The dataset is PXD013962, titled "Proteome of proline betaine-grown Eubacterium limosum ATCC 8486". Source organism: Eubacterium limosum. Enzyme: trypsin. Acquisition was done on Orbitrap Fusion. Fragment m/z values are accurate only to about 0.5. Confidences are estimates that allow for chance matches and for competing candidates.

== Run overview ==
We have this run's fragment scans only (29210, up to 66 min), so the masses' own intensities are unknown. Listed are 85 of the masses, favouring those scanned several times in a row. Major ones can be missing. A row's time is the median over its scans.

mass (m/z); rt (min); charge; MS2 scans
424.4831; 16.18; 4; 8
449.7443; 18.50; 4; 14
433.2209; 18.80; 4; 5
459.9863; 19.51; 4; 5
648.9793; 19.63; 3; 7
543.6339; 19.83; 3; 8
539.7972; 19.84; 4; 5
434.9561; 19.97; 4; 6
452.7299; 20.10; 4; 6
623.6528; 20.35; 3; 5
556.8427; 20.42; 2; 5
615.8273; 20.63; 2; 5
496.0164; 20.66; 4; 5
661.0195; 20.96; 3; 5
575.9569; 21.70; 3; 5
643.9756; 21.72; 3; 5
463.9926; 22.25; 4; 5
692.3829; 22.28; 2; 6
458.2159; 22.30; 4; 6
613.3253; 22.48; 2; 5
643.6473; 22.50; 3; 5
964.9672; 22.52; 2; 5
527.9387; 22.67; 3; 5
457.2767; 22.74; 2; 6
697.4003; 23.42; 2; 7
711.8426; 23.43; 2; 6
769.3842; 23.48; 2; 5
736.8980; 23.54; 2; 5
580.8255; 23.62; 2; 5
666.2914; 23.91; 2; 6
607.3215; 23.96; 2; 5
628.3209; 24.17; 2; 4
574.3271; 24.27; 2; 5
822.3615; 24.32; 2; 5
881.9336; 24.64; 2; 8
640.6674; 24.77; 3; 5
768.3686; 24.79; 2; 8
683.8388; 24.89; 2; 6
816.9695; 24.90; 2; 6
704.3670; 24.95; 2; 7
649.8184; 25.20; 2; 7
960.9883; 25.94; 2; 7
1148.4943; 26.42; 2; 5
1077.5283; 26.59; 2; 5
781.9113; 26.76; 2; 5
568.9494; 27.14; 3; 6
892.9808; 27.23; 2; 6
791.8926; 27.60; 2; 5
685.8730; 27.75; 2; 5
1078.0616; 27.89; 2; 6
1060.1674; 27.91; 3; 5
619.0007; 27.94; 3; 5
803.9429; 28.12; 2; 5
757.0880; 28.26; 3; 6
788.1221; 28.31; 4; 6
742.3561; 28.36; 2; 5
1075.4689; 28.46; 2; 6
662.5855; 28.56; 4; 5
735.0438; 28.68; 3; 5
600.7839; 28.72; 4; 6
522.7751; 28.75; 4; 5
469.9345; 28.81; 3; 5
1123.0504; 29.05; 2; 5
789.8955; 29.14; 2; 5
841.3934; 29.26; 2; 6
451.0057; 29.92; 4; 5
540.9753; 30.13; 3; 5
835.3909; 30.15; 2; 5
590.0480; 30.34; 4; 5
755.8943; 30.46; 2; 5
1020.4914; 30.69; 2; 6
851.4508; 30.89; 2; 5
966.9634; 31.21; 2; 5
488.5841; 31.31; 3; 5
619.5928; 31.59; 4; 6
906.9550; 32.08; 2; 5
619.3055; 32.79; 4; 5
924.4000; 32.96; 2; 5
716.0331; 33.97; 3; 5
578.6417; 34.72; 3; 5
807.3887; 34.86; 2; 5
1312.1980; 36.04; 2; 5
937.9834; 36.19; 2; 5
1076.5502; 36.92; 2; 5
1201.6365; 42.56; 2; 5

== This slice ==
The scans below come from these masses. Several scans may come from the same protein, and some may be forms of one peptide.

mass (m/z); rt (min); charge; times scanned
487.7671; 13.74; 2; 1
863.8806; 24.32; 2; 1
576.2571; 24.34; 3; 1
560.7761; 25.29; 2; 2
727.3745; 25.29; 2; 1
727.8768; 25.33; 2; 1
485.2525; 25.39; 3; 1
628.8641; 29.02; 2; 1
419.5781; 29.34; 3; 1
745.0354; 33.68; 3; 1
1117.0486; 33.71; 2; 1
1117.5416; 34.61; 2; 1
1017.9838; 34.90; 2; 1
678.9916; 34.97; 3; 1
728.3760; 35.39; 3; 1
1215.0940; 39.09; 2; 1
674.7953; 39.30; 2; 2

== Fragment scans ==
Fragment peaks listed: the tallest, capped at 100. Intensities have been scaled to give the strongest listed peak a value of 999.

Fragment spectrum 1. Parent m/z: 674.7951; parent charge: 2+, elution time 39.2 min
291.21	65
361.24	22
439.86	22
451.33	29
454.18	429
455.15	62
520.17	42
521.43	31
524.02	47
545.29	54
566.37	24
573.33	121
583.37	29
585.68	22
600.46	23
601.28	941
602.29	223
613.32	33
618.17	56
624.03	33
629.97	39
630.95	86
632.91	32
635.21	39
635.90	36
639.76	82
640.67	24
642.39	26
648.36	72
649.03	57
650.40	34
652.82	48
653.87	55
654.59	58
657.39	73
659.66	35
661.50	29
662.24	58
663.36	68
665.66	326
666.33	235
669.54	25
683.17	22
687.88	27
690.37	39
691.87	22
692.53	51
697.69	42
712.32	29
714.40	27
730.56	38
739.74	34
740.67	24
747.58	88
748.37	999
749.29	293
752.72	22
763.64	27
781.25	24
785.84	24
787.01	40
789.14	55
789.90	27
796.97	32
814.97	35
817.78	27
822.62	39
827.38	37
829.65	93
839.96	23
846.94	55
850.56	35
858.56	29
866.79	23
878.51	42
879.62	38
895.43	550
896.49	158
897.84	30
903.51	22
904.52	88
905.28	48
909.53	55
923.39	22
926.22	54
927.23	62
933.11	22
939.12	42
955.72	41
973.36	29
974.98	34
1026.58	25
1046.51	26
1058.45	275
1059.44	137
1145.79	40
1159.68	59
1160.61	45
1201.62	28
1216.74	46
Fragment annotation: y3+ 291.21; y4+ 454.18; y5+ 601.28; y6+ 714.40; b4+ 520.17; b5+ 635.21; b6+ 748.37; b7+ 895.43; b8+ 1058.45; y5-H2O+ 583.37; precursor-H2O++ 665.66; y4+ isotope 455.15; y5+ isotope 602.29; b6+ isotope 749.29; b7+ isotope 896.49; b8+ isotope 1059.44
Peptide call: WFGEDIFYTGN
Assignment confidence: very high
Not ruled out: none
Protein: Amino acid ABC transporter substrate-binding protein (B2M23_01920, A0AAC9QRM3)

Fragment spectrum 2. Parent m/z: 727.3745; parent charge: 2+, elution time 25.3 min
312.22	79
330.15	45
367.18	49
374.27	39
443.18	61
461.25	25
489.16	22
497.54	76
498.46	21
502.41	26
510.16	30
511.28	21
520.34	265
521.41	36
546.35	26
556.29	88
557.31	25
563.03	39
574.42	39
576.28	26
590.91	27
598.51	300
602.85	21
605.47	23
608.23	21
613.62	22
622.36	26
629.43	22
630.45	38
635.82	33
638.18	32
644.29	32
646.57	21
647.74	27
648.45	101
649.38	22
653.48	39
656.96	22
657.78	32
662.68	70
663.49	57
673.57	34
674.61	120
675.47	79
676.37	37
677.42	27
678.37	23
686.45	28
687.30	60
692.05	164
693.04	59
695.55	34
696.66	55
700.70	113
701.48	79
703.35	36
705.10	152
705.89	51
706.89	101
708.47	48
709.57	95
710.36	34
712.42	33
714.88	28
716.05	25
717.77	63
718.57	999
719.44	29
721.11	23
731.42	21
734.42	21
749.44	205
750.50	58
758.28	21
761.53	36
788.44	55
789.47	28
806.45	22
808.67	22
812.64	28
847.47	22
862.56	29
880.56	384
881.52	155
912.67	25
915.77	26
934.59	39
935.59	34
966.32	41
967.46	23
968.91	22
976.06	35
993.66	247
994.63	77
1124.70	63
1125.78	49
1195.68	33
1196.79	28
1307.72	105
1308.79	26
Fragment annotation: y4+ 520.34; y5+ 648.45; y6+ 749.44; y7+ 880.56; y8+ 993.66; y9+ 1124.70; y10+ 1195.68; y10++ 598.51; b3+ 330.15; b4+ 461.25; b7+ 806.45; b11+ 1307.72; y5-H2O+ 630.45; y7-H2O+ 862.56; b3-H2O+ 312.22; b4-H2O+ 443.18; b5-H2O+ 556.29; b6-H2O+ 687.30; b7-H2O+ 788.44; a5+ 546.35; precursor-H2O++ 718.57; y4+ isotope 521.41; b5-H2O+ isotope 557.31; y5+ isotope 649.38; y6+ isotope 750.50; b7-H2O+ isotope 789.47; y7+ isotope 881.52; y8+ isotope 994.63; y9+ isotope 1125.78; y10+ isotope 1196.79; b11+ isotope 1308.79
Peptide call: EEAMLMTKPYLK
Assignment confidence: very high
Not ruled out: none
Protein: Amino acid ABC transporter substrate-binding protein (B2M23_01920, A0AAC9QRM3)

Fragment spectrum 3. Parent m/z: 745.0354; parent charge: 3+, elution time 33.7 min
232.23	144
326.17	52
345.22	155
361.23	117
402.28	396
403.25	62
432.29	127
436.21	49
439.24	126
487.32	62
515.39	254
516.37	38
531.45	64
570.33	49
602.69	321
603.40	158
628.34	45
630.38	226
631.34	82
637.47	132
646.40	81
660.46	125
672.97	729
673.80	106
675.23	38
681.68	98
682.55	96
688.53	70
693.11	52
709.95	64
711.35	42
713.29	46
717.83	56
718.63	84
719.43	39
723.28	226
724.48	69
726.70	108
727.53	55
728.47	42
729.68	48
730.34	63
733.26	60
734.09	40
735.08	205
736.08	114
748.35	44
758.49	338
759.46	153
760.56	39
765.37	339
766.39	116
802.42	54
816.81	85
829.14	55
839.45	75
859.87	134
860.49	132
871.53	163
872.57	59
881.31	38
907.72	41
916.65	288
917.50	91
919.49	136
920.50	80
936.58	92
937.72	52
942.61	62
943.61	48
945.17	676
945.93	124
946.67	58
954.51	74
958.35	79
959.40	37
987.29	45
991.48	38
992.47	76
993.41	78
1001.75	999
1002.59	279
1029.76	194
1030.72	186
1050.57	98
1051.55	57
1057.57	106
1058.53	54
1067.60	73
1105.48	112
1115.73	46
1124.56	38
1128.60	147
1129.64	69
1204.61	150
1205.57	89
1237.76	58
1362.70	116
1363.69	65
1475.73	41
Fragment annotation: y2+ 232.23; y3+ 345.22; y4+ 402.28; y5+ 515.39; y6+ 630.38; y7+ 758.49; y8+ 871.53; y9+ 942.61; y11+ 1128.60; y14++ 735.08; y15++ 816.81; y20++ 1067.60; b7+ 765.37; b9+ 991.48; b10+ 1105.48; b11+ 1204.61; b11++ 602.69; b12++ 646.40; b13+ 1362.70; b14+ 1475.73; b15++ 802.42; b16++ 859.87; b17++ 916.65; b18++ 945.17; b19++ 1001.75; b7-NH3+ 748.35; b12-H2O++ 637.47; b13-H2O++ 672.97; y10+ or b20++ 1029.76; y4+ isotope 403.25; y5+ isotope 516.37; y6+ isotope 631.34; y7+ isotope 759.46; b7+ isotope 766.39; y8+ isotope 872.57; y9+ isotope 943.61; y11+ isotope 1129.64; b11+ isotope 1205.57; b13+ isotope 1363.69
Peptide call: VAGMNEYPENVSALQDLGIGR
Assignment confidence: very high
Not ruled out: none
Protein: Amino acid ABC transporter substrate-binding protein (B2M23_01920, A0AAC9QRM3)

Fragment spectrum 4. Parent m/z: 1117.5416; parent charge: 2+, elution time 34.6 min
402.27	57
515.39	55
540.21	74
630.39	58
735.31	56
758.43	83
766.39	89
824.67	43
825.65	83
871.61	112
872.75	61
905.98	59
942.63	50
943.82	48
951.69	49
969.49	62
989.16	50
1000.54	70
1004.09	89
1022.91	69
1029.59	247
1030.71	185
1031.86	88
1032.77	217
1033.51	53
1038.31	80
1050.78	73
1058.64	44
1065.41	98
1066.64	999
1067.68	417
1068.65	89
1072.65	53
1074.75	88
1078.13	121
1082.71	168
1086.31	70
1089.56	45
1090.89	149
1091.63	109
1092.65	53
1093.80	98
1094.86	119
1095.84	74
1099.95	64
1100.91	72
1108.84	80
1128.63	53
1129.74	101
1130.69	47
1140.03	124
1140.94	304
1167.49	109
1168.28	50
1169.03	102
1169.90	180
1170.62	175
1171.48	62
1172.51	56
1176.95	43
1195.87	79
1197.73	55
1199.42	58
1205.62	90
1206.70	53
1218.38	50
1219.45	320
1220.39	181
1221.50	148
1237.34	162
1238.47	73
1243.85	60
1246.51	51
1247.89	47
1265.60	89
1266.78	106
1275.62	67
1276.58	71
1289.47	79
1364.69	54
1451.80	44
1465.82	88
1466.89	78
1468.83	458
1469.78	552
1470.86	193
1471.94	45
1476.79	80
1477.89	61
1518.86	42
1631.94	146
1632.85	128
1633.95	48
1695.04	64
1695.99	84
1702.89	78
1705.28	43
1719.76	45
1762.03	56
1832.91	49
Compared with scan 3, the neutral mass is about 0.98 Da heavier. Shared peaks include scan 3's y4+, y5+, y6+, y7+, y8+, y9+ and y11+.
Fragment annotation: y4+ 402.27; y5+ 515.39; y6+ 630.39; y7+ 758.43; y8+ 871.61; y9+ 942.63; y10+ 1029.59; y11+ 1128.63; y12+ 1243.85; y14+ 1469.78; y16+ 1762.03; y18++ 1004.09; y19++ 1032.77; b11+ 1205.62; b14+ 1476.79; b16+ 1719.76; b17+ 1832.91; y14-H2O+ 1451.80; b10-NH3+ 1089.56; b12-NH3+ 1275.62; b16-NH3+ 1702.89; precursor-H2O++ 1108.84; y8+ isotope 872.75; y10+ isotope 1030.71; b11+ isotope 1206.70; y14+ isotope 1470.86; b14+ isotope 1477.89
Peptide call: VAGMNEYPEN[Deamidated]VSALQDLGIGR
Assignment confidence: moderate
Not ruled out: VAGMN[Deamidated]EYPENVSALQDLGIGR [very low]
These differ only in where the modification sits.
Protein: Amino acid ABC transporter substrate-binding protein (B2M23_01920, A0AAC9QRM3)

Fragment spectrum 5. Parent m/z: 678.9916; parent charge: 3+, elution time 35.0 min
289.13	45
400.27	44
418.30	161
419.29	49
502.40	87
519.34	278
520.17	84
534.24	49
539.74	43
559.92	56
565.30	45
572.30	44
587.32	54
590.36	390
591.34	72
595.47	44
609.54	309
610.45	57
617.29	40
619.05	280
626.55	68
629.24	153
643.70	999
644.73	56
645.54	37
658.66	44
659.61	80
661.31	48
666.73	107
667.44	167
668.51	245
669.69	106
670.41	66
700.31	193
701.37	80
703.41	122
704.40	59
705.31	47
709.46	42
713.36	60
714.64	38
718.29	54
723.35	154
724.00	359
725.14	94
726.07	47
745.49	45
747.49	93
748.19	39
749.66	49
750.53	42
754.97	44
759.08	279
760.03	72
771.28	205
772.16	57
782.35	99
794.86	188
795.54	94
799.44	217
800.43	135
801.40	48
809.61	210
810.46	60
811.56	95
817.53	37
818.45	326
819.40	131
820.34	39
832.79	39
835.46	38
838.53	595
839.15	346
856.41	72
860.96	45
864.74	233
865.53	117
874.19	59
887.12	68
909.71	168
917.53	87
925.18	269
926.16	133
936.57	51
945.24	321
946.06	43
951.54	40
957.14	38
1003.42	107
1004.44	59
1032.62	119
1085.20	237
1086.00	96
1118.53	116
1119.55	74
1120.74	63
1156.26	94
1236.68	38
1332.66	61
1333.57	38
Fragment annotation: y4+ 418.30; y5+ 519.34; y6+ 590.36; y7+ 703.41; y8+ 818.45; y9+ 917.53; y10+ 1032.62; y12+ 1236.68; y12++ 619.05; y13++ 668.51; y16++ 839.15; b5+ 587.32; b6+ 700.31; b7+ 799.44; b8+ 856.41; b9+ 1003.42; b9++ 502.40; b10+ 1118.53; b10++ 559.92; b11++ 609.54; b12+ 1332.66; b12++ 666.73; b13++ 723.35; b14++ 759.08; b15++ 809.61; b17++ 909.71; b18++ 945.24; y6-H2O+ 572.30; b7-NH3+ or y15++ 782.35; y4+ isotope 419.29; y5+ isotope 520.17; y6+ isotope 591.34; b6+ isotope 701.37; y7+ isotope 704.40; y8+ isotope 819.40; b9+ isotope 1004.44; b10+ isotope 1119.55; b12+ isotope 1333.57
Peptide call: DDQNNIVGFDVDLATEAAK
Assignment confidence: very high
Not ruled out: none
Protein: Amino acid ABC transporter substrate-binding protein (B2M23_01920, A0AAC9QRM3)

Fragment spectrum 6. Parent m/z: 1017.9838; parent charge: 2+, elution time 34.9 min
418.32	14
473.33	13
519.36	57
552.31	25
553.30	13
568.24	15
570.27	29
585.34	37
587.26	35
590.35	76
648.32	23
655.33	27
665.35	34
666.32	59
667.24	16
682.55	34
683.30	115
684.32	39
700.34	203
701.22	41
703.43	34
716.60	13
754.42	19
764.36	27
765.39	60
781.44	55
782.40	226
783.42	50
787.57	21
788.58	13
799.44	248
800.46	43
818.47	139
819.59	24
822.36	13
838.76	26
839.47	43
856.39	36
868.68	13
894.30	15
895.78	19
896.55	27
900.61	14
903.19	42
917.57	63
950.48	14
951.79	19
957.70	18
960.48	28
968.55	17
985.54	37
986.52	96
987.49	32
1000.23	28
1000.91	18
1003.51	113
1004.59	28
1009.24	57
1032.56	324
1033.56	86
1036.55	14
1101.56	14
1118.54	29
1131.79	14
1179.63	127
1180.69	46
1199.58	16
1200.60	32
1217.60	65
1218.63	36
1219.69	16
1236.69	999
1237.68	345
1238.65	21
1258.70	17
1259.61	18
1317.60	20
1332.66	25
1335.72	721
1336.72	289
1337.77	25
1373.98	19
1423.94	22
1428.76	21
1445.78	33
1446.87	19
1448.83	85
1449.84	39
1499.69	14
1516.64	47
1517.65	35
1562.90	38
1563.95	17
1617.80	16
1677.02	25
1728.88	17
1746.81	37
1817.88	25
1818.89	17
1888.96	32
The same neutral mass as scan 5, at another charge and at about the same time. Shared peaks include that scan's y4+, y5+, y6+, y7+, y8+, y9+, y10+ and y12+.
Fragment annotation: y4+ 418.32; y5+ 519.36; y6+ 590.35; y7+ 703.43; y8+ 818.47; y9+ 917.57; y10+ 1032.56; y11+ 1179.63; y12+ 1236.69; y13+ 1335.72; y14+ 1448.83; y15+ 1562.90; y16+ 1677.02; y17++ 903.19; y18++ 960.48; b5+ 587.26; b6+ 700.34; b7+ 799.44; b8+ 856.39; b9+ 1003.51; b10+ 1118.54; b11+ 1217.60; b12+ 1332.66; b13+ 1445.78; b14+ 1516.64; b15+ 1617.80; b16+ 1746.81; b17+ 1817.88; b18+ 1888.96; b5-NH3+ 570.27; b6-NH3+ 683.30; b7-H2O+ 781.44; b7-NH3+ 782.40; b8-NH3+ 839.47; b9-H2O+ 985.54; b9-NH3+ 986.52; b11-H2O+ 1199.58; b11-NH3+ 1200.60; b13-NH3+ 1428.76; b6-NH3+ isotope 684.32; b6+ isotope 701.22; b7-NH3+ isotope 783.42; y8+ isotope 819.59; b9-NH3+ isotope 987.49; b9+ isotope 1004.59; y10+ isotope 1033.56; y11+ isotope 1180.69; y12+ isotope 1237.68; y13+ isotope 1336.72; b13+ isotope 1446.87; y14+ isotope 1449.84; b14+ isotope 1517.65; y15+ isotope 1563.95; b17+ isotope 1818.89
Peptide call: DDQNNIVGFDVDLATEAAK
Assignment confidence: very high
Not ruled out: none
Protein: Amino acid ABC transporter substrate-binding protein (B2M23_01920, A0AAC9QRM3)

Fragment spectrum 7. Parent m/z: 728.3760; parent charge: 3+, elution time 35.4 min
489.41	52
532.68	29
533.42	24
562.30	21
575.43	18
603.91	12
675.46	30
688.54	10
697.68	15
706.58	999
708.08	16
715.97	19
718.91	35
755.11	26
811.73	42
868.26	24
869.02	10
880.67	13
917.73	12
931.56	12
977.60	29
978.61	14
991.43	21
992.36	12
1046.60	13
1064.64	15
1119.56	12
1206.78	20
Fragment annotation: y9+ 977.60; y9++ 489.41; y10+ 1064.64; y14++ 755.11; y15++ 811.73; y16++ 868.26; b5+ 562.30; b6+ 675.46; b11+ 1206.78; y9+ isotope 978.61
Peptide call: ADYVILDESLSPETYAVAVK
Assignment confidence: high
Not ruled out: none
Protein: Amino acid ABC transporter substrate-binding protein (B2M23_01920, A0AAC9QRM3)

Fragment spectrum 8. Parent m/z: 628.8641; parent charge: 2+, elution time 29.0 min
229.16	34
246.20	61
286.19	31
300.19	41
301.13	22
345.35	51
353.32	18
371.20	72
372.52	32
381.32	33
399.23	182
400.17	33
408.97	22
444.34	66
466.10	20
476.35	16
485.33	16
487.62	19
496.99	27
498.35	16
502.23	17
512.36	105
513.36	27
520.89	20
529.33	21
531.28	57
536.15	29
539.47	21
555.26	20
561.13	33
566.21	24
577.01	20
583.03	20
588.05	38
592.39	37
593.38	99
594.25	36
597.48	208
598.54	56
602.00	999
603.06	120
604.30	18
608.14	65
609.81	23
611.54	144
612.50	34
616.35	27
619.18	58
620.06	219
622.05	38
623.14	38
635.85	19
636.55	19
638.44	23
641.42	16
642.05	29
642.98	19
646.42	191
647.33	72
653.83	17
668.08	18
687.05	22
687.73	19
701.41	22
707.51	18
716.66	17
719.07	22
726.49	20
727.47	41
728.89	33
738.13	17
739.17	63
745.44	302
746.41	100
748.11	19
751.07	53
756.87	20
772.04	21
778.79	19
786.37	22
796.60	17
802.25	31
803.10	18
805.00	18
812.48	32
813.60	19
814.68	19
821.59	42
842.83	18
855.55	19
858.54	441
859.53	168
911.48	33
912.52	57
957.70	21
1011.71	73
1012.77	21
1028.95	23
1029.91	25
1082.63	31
Fragment annotation: y2+ 246.20; y3+ 345.35; y4+ 444.34; y5+ 531.28; y6+ 646.42; y7+ 745.44; y8+ 858.54; y9+ 957.70; b3+ 300.19; b4+ 399.23; b5+ 512.36; b6+ 611.54; b9+ 912.52; b11+ 1082.63; y7-H2O+ 727.47; b4-H2O+ 381.32; b6-H2O+ 593.38; a4+ 371.20; precursor-H2O++ 620.06; b4+ isotope 400.17; b6-H2O+ isotope 594.25; b6+ isotope 612.50; y6+ isotope 647.33; y7+ isotope 746.41; y8+ isotope 859.53
Peptide call: IDAVIVDSVVAR
Assignment confidence: very high
Not ruled out: none
Protein: Amino acid ABC transporter substrate-binding protein (B2M23_01920, A0AAC9QRM3)

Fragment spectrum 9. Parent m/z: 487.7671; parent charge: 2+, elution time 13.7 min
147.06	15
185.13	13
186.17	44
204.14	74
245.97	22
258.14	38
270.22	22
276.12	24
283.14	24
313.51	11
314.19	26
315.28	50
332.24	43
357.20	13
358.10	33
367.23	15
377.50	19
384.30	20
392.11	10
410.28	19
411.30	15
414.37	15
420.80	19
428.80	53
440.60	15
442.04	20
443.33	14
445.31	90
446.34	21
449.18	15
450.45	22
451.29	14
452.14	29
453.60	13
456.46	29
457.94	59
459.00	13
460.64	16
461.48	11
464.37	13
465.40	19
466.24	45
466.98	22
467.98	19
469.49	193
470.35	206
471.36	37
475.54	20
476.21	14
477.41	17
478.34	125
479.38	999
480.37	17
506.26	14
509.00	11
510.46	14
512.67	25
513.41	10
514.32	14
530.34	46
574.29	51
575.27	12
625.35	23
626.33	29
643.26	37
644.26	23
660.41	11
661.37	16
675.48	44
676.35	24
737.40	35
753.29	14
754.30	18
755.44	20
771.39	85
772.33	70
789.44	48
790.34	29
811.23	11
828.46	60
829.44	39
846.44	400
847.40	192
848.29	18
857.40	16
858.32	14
Fragment annotation: y2+ 204.14; y3+ 332.24; y4+ 445.31; y5+ 574.29; y6+ 675.48; y7+ 789.44; y8+ 846.44; b5+ 530.34; b7+ 771.39; y3-H2O+ 314.19; y3-NH3+ 315.28; b3-NH3+ 283.14; b6-H2O+ 625.35; b6-NH3+ 626.33; precursor-H2O++ 478.34; y4+ isotope 446.34; y5+ isotope 575.27; y6+ isotope 676.35; y7+ isotope 790.34; y8+ isotope 847.40
Peptide call: KGNTELQGK
Assignment confidence: very high
Not ruled out: none
Protein: Amino acid ABC transporter substrate-binding protein (B2M23_01920, A0AAC9QRM3)

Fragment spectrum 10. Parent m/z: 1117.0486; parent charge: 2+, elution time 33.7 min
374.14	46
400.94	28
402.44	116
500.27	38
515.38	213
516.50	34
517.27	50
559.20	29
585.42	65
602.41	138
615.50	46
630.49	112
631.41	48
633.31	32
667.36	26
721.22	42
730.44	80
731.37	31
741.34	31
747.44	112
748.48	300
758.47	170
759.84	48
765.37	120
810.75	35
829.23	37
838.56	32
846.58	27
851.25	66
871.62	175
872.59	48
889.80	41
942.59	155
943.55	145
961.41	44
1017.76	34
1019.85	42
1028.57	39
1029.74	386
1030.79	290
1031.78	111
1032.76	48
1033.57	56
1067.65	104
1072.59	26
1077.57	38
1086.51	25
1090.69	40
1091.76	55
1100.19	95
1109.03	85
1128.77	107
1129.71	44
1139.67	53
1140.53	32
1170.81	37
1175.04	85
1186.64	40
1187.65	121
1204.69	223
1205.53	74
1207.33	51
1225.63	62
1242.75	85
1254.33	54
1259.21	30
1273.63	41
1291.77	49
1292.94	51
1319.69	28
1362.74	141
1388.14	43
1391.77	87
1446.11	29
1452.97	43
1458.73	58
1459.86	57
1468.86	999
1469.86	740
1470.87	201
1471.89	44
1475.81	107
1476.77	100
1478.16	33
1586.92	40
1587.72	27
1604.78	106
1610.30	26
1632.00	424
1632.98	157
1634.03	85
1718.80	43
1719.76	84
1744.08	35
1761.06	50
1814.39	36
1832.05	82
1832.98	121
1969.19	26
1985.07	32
Same neutral mass as scan 3, in a different charge state and at about the same time. Shared peaks include scan 3's b14+, y4+, y6+, y7+, y8+, y9+, y11+ and y20++.
Fragment annotation: y4+ 402.44; y6+ 630.49; y7+ 758.47; y8+ 871.62; y9+ 942.59; y10+ 1029.74; y11+ 1128.77; y12+ 1242.75; y14+ 1468.86; y15+ 1632.00; y16+ 1761.06; y20++ 1067.65; b6+ 602.41; b7+ 765.37; b11+ 1204.69; b12+ 1291.77; b13+ 1362.74; b14+ 1475.81; b16+ 1718.80; b17+ 1832.05; b6-NH3+ 585.42; b7-H2O+ 747.44; b7-NH3+ 748.48; b11-H2O+ 1186.64; b11-NH3+ 1187.65; b12-H2O+ 1273.63; b14-NH3+ 1458.73; b15-NH3+ 1586.92; b19-NH3+ 1985.07; a10+ 1077.57; y5+ or y10++ 515.38; y6+ isotope 631.41; y8+ isotope 872.59; y10+ isotope 1030.79; y11+ isotope 1129.71; b11+ isotope 1205.53; b14-NH3+ isotope 1459.86; y14+ isotope 1469.86; b14+ isotope 1476.77; b15-NH3+ isotope 1587.72; y15+ isotope 1632.98
Peptide call: VAGMNEYPENVSALQDLGIGR
Assignment confidence: very high
Not ruled out: none
Protein: Amino acid ABC transporter substrate-binding protein (B2M23_01920, A0AAC9QRM3)

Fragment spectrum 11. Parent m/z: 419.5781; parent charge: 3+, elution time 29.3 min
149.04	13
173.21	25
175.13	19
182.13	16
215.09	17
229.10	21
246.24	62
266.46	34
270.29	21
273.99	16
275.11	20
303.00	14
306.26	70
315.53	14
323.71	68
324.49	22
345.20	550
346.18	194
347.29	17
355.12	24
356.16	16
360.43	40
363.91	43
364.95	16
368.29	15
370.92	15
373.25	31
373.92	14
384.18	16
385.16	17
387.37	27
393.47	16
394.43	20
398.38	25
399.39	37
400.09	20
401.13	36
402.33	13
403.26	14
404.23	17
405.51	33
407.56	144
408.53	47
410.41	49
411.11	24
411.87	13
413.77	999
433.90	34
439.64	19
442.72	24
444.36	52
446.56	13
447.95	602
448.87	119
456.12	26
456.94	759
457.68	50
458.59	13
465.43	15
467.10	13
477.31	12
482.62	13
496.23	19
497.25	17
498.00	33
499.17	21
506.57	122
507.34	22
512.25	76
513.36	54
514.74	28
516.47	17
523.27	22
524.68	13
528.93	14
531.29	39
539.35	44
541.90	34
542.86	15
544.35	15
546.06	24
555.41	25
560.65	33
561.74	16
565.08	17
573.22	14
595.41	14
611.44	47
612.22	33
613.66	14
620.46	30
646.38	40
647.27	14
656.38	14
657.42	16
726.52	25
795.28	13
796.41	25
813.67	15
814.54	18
Same neutral mass as scan 8, at another charge and at about the same time. The peaks in common include scan 8's b4+, b5+, b6+, y2+, y3+, y4+, y5+ and y6+.
Fragment annotation: y2+ 246.24; y3+ 345.20; y4+ 444.36; y5+ 531.29; y6+ 646.38; b4+ 399.39; b5+ 512.25; b6+ 611.44; b7+ 726.52; b8++ 407.56; b9++ 456.94; b10++ 506.57; b9-H2O++ 447.95; precursor-H2O+++ 413.77; y6+ isotope 647.27
Peptide call: IDAVIVDSVVAR
Assignment confidence: very high
Not ruled out: none
Protein: Amino acid ABC transporter substrate-binding protein (B2M23_01920, A0AAC9QRM3)

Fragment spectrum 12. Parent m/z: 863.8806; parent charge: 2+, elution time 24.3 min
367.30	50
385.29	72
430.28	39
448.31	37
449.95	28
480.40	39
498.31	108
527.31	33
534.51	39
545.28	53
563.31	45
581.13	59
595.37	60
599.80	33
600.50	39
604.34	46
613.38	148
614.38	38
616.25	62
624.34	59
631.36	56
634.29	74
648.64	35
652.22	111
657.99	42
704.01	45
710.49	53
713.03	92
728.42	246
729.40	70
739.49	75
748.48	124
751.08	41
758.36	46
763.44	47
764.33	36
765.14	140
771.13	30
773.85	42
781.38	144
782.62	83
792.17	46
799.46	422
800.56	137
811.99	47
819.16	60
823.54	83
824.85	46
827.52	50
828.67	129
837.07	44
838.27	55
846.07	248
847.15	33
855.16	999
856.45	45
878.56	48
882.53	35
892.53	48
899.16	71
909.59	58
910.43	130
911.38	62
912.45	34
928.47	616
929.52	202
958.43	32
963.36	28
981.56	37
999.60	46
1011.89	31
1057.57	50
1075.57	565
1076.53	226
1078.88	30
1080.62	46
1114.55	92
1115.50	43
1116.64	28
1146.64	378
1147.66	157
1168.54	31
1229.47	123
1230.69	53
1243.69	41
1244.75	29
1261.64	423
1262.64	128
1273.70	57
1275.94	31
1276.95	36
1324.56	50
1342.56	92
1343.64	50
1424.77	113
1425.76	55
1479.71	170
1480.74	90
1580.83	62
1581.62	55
Fragment annotation: y3+ 385.29; y4+ 498.31; y5+ 613.38; y6+ 728.42; y7+ 799.46; y8+ 928.47; y9+ 1075.57; y10+ 1146.64; y11+ 1261.64; y11++ 631.36; y12+ 1424.77; y12++ 713.03; y13++ 748.48; b7+ 652.22; b10+ 999.60; b11+ 1114.55; b12+ 1229.47; b13+ 1342.56; b14+ 1479.71; b15+ 1580.83; y3-H2O+ 367.30; y4-H2O+ 480.40; y5-H2O+ 595.37; y6-H2O+ 710.49; y9-H2O+ 1057.57; y11-H2O+ 1243.69; b5-H2O+ 448.31; b6-H2O+ 563.31; b7-H2O+ 634.29; b8-H2O+ 781.38; b9-H2O+ 910.43; b13-H2O+ 1324.56; a7+ 624.34; precursor-H2O++ 855.16; y5+ isotope 614.38; y6+ isotope 729.40; y7+ isotope 800.56; b9-H2O+ isotope 911.38; y8+ isotope 929.52; y9+ isotope 1076.53; b11+ isotope 1115.50; y10+ isotope 1147.66; y11-H2O+ isotope 1244.75; y11+ isotope 1262.64; b13+ isotope 1343.64; y12+ isotope 1425.76; b14+ isotope 1480.74
Peptide call: GSSAYDAFEADDIHTK
Assignment confidence: very high
Not ruled out: none
Protein: Amino acid ABC transporter substrate-binding protein (B2M23_01920, A0AAC9QRM3)

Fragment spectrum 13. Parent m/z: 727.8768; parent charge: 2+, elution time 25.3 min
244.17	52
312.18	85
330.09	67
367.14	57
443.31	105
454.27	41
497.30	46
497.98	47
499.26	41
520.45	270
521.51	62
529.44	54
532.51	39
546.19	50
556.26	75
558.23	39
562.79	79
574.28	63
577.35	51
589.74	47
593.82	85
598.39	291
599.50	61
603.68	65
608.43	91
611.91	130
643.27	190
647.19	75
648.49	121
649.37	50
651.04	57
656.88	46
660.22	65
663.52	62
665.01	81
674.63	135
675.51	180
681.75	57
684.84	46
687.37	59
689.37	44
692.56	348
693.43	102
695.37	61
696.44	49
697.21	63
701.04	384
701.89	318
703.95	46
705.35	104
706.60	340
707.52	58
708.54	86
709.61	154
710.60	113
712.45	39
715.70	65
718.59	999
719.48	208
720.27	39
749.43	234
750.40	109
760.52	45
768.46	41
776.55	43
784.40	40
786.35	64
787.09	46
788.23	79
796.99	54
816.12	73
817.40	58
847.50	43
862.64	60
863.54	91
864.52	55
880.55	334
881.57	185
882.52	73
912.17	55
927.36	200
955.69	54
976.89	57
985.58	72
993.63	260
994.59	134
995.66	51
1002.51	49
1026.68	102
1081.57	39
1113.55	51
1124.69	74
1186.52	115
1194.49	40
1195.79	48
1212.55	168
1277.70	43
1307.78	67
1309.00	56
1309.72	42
Fragment annotation: y4+ 520.45; y5+ 648.49; y6+ 749.43; y7+ 880.55; y8+ 993.63; y9+ 1124.69; y10+ 1195.79; y10++ 598.39; b3+ 330.09; b5+ 574.28; b6+ 705.35; y7-NH3+ 863.54; b3-H2O+ 312.18; b4-H2O+ 443.31; b5-H2O+ 556.26; b6-H2O+ 687.37; precursor-H2O++ 718.59; y4+ isotope 521.51; y5+ isotope 649.37; y6+ isotope 750.40; y7-NH3+ isotope 864.52; y7+ isotope 881.57; y8+ isotope 994.59
Peptide call: EEAMLMTKPYLK selected as M+1
Assignment confidence: very high
Not ruled out: none
Protein: Amino acid ABC transporter substrate-binding protein (B2M23_01920, A0AAC9QRM3)

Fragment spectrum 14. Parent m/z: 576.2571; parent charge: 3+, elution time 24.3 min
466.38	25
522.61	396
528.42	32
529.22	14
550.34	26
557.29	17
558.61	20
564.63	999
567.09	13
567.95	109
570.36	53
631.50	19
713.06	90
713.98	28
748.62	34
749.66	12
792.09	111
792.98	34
Fragment annotation: y12++ 713.06; y13++ 748.62; y14++ 792.09; y14+++ 528.42; b5+ 466.38; precursor-H2O+++ 570.36
Peptide call: GSSAYDAFEADDIHTK
Assignment confidence: high
Not ruled out: none
Protein: Amino acid ABC transporter substrate-binding protein (B2M23_01920, A0AAC9QRM3)

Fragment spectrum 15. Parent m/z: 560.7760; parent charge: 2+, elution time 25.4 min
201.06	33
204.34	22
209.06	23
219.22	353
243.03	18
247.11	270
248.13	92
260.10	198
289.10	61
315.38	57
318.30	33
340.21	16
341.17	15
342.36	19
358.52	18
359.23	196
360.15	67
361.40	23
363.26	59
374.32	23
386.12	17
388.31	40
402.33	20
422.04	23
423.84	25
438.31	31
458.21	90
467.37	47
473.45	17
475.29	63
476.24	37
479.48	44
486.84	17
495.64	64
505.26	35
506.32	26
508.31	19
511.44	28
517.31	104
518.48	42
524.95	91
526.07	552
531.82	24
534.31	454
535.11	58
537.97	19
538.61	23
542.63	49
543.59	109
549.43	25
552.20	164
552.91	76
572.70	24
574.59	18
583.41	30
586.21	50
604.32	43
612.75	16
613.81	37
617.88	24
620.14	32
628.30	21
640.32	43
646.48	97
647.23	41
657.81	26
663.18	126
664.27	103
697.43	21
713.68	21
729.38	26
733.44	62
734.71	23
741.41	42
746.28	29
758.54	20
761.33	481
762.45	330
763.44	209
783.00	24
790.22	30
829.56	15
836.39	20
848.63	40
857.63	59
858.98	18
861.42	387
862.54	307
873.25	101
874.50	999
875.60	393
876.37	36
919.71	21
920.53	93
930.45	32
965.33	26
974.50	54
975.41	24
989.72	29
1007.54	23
Fragment annotation: y2+ 248.13; y3+ 363.26; y5+ 663.18; y7+ 861.42; b2+ 260.10; b3+ 359.23; b4+ 458.21; b7+ 873.25; b8+ 974.50; b2-NH3+ 243.03; b3+ isotope 360.15; b8+ isotope 975.41
Peptide call: MQVVNWDTK
Assignment confidence: very high
Not ruled out: none
Protein: Amino acid ABC transporter substrate-binding protein (B2M23_01920, A0AAC9QRM3)

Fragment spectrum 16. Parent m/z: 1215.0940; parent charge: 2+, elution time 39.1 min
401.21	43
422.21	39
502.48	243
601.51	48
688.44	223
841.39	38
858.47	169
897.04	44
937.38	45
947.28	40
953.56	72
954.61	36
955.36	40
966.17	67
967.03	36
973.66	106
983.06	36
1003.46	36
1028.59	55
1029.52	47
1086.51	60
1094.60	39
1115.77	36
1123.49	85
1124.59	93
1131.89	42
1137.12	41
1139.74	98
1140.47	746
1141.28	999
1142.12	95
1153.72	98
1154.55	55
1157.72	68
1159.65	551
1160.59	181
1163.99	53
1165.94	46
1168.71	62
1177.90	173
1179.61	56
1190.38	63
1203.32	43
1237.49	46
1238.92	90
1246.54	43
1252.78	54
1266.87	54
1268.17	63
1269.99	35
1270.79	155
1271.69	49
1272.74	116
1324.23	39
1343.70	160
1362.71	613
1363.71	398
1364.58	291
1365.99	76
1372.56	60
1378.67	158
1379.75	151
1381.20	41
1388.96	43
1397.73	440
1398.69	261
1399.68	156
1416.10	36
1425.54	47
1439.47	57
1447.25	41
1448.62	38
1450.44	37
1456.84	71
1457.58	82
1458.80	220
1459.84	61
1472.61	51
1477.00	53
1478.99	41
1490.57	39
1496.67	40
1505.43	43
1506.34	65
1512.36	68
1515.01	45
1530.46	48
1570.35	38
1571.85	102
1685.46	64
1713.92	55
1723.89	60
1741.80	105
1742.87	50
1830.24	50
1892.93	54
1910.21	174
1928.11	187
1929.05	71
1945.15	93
Fragment annotation: y3+ 401.21; y4+ 502.48; y5+ 601.51; y6+ 688.44; y9+ 973.66; y10+ 1159.65; y11+ 1272.74; y12+ 1343.70; y13+ 1458.80; y18+ 1945.15; b10+ 1086.51; b11+ 1157.72; b12+ 1270.79; b13+ 1456.84; b16+ 1741.80; b18+ 1928.11; b8-NH3+ 841.39; b9-H2O+ 953.56; b11-H2O+ 1139.74; b11-NH3+ 1140.47; b12-H2O+ 1252.78; b16-H2O+ 1723.89; a16+ 1713.92; b8+ or y8+ 858.47; y14+ or b14+ 1571.85; y10+ isotope 1160.59; b12+ isotope 1271.69; y13+ isotope 1459.84; b18+ isotope 1929.05
Peptide call: ELELDSGNIDAIWN[Deamidated]GLSVTPER
Assignment confidence: very high
Not ruled out: none
Protein: Amino acid ABC transporter substrate-binding protein (B2M23_01920, A0AAC9QRM3)

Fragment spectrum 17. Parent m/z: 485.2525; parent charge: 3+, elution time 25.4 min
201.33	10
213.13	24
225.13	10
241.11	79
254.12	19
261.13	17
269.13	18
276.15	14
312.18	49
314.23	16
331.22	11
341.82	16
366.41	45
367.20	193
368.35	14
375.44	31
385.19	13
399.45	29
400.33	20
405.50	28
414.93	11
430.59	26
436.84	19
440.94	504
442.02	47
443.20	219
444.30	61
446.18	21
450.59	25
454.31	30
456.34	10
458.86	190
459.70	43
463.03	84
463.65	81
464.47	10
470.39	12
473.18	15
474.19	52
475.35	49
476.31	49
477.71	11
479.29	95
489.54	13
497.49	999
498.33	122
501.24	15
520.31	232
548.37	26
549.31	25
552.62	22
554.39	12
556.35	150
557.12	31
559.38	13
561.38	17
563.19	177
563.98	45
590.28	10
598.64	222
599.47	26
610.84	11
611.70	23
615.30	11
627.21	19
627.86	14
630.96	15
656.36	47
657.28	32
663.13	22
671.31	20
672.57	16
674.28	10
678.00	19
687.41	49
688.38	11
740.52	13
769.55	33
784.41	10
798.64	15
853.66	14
Fragment annotation: y4+ 520.31; y6++ 375.44; y7++ 440.94; y8++ 497.49; y9++ 563.19; y10++ 598.64; y11++ 663.13; b2-H2O+ 241.11; b3-H2O+ 312.18; b4-H2O+ 443.20; b5-H2O+ 556.35; b8-H2O++ 458.86; precursor-H2O+++ 479.29; b4-H2O+ isotope 444.30
Peptide call: EEAMLMTKPYLK
Assignment confidence: very high
Not ruled out: none
Protein: Amino acid ABC transporter substrate-binding protein (B2M23_01920, A0AAC9QRM3)

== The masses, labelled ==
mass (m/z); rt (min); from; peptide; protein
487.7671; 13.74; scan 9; KGNTELQGK; Amino acid ABC transporter substrate-binding protein (A0AAC9QRM3)
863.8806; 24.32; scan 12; GSSAYDAFEADDIHTK; Amino acid ABC transporter substrate-binding protein (A0AAC9QRM3)
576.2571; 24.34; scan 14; GSSAYDAFEADDIHTK; Amino acid ABC transporter substrate-binding protein (A0AAC9QRM3)
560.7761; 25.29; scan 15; MQVVNWDTK; Amino acid ABC transporter substrate-binding protein (A0AAC9QRM3)
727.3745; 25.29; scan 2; EEAMLMTKPYLK; Amino acid ABC transporter substrate-binding protein (A0AAC9QRM3)
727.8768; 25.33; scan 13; EEAMLMTKPYLK selected as M+1; Amino acid ABC transporter substrate-binding protein (A0AAC9QRM3)
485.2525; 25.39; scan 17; EEAMLMTKPYLK; Amino acid ABC transporter substrate-binding protein (A0AAC9QRM3)
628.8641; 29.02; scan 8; IDAVIVDSVVAR; Amino acid ABC transporter substrate-binding protein (A0AAC9QRM3)
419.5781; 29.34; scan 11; IDAVIVDSVVAR; Amino acid ABC transporter substrate-binding protein (A0AAC9QRM3)
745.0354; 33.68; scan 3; VAGMNEYPENVSALQDLGIGR; Amino acid ABC transporter substrate-binding protein (A0AAC9QRM3)
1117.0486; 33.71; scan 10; VAGMNEYPENVSALQDLGIGR; Amino acid ABC transporter substrate-binding protein (A0AAC9QRM3)
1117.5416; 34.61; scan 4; VAGMNEYPEN[Deamidated]VSALQDLGIGR (site uncertain); Amino acid ABC transporter substrate-binding protein (A0AAC9QRM3)
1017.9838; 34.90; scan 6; DDQNNIVGFDVDLATEAAK; Amino acid ABC transporter substrate-binding protein (A0AAC9QRM3)
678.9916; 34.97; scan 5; DDQNNIVGFDVDLATEAAK; Amino acid ABC transporter substrate-binding protein (A0AAC9QRM3)
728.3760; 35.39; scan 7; ADYVILDESLSPETYAVAVK; Amino acid ABC transporter substrate-binding protein (A0AAC9QRM3)
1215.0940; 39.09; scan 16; ELELDSGNIDAIWN[Deamidated]GLSVTPER; Amino acid ABC transporter substrate-binding protein (A0AAC9QRM3)
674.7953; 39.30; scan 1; WFGEDIFYTGN; Amino acid ABC transporter substrate-binding protein (A0AAC9QRM3)

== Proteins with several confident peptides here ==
- Scans 1, 2, 3, 4, 5, 6, 7, 8, 9, 10, 11, 12, 13, 14, 15, 16 and 17: 10 peptides of Amino acid ABC transporter substrate-binding protein (B2M23_01920, A0AAC9QRM3). These scans cover residues 59-77, 85-127, 156-204, 212-240 and 261-271 of its 271 residues.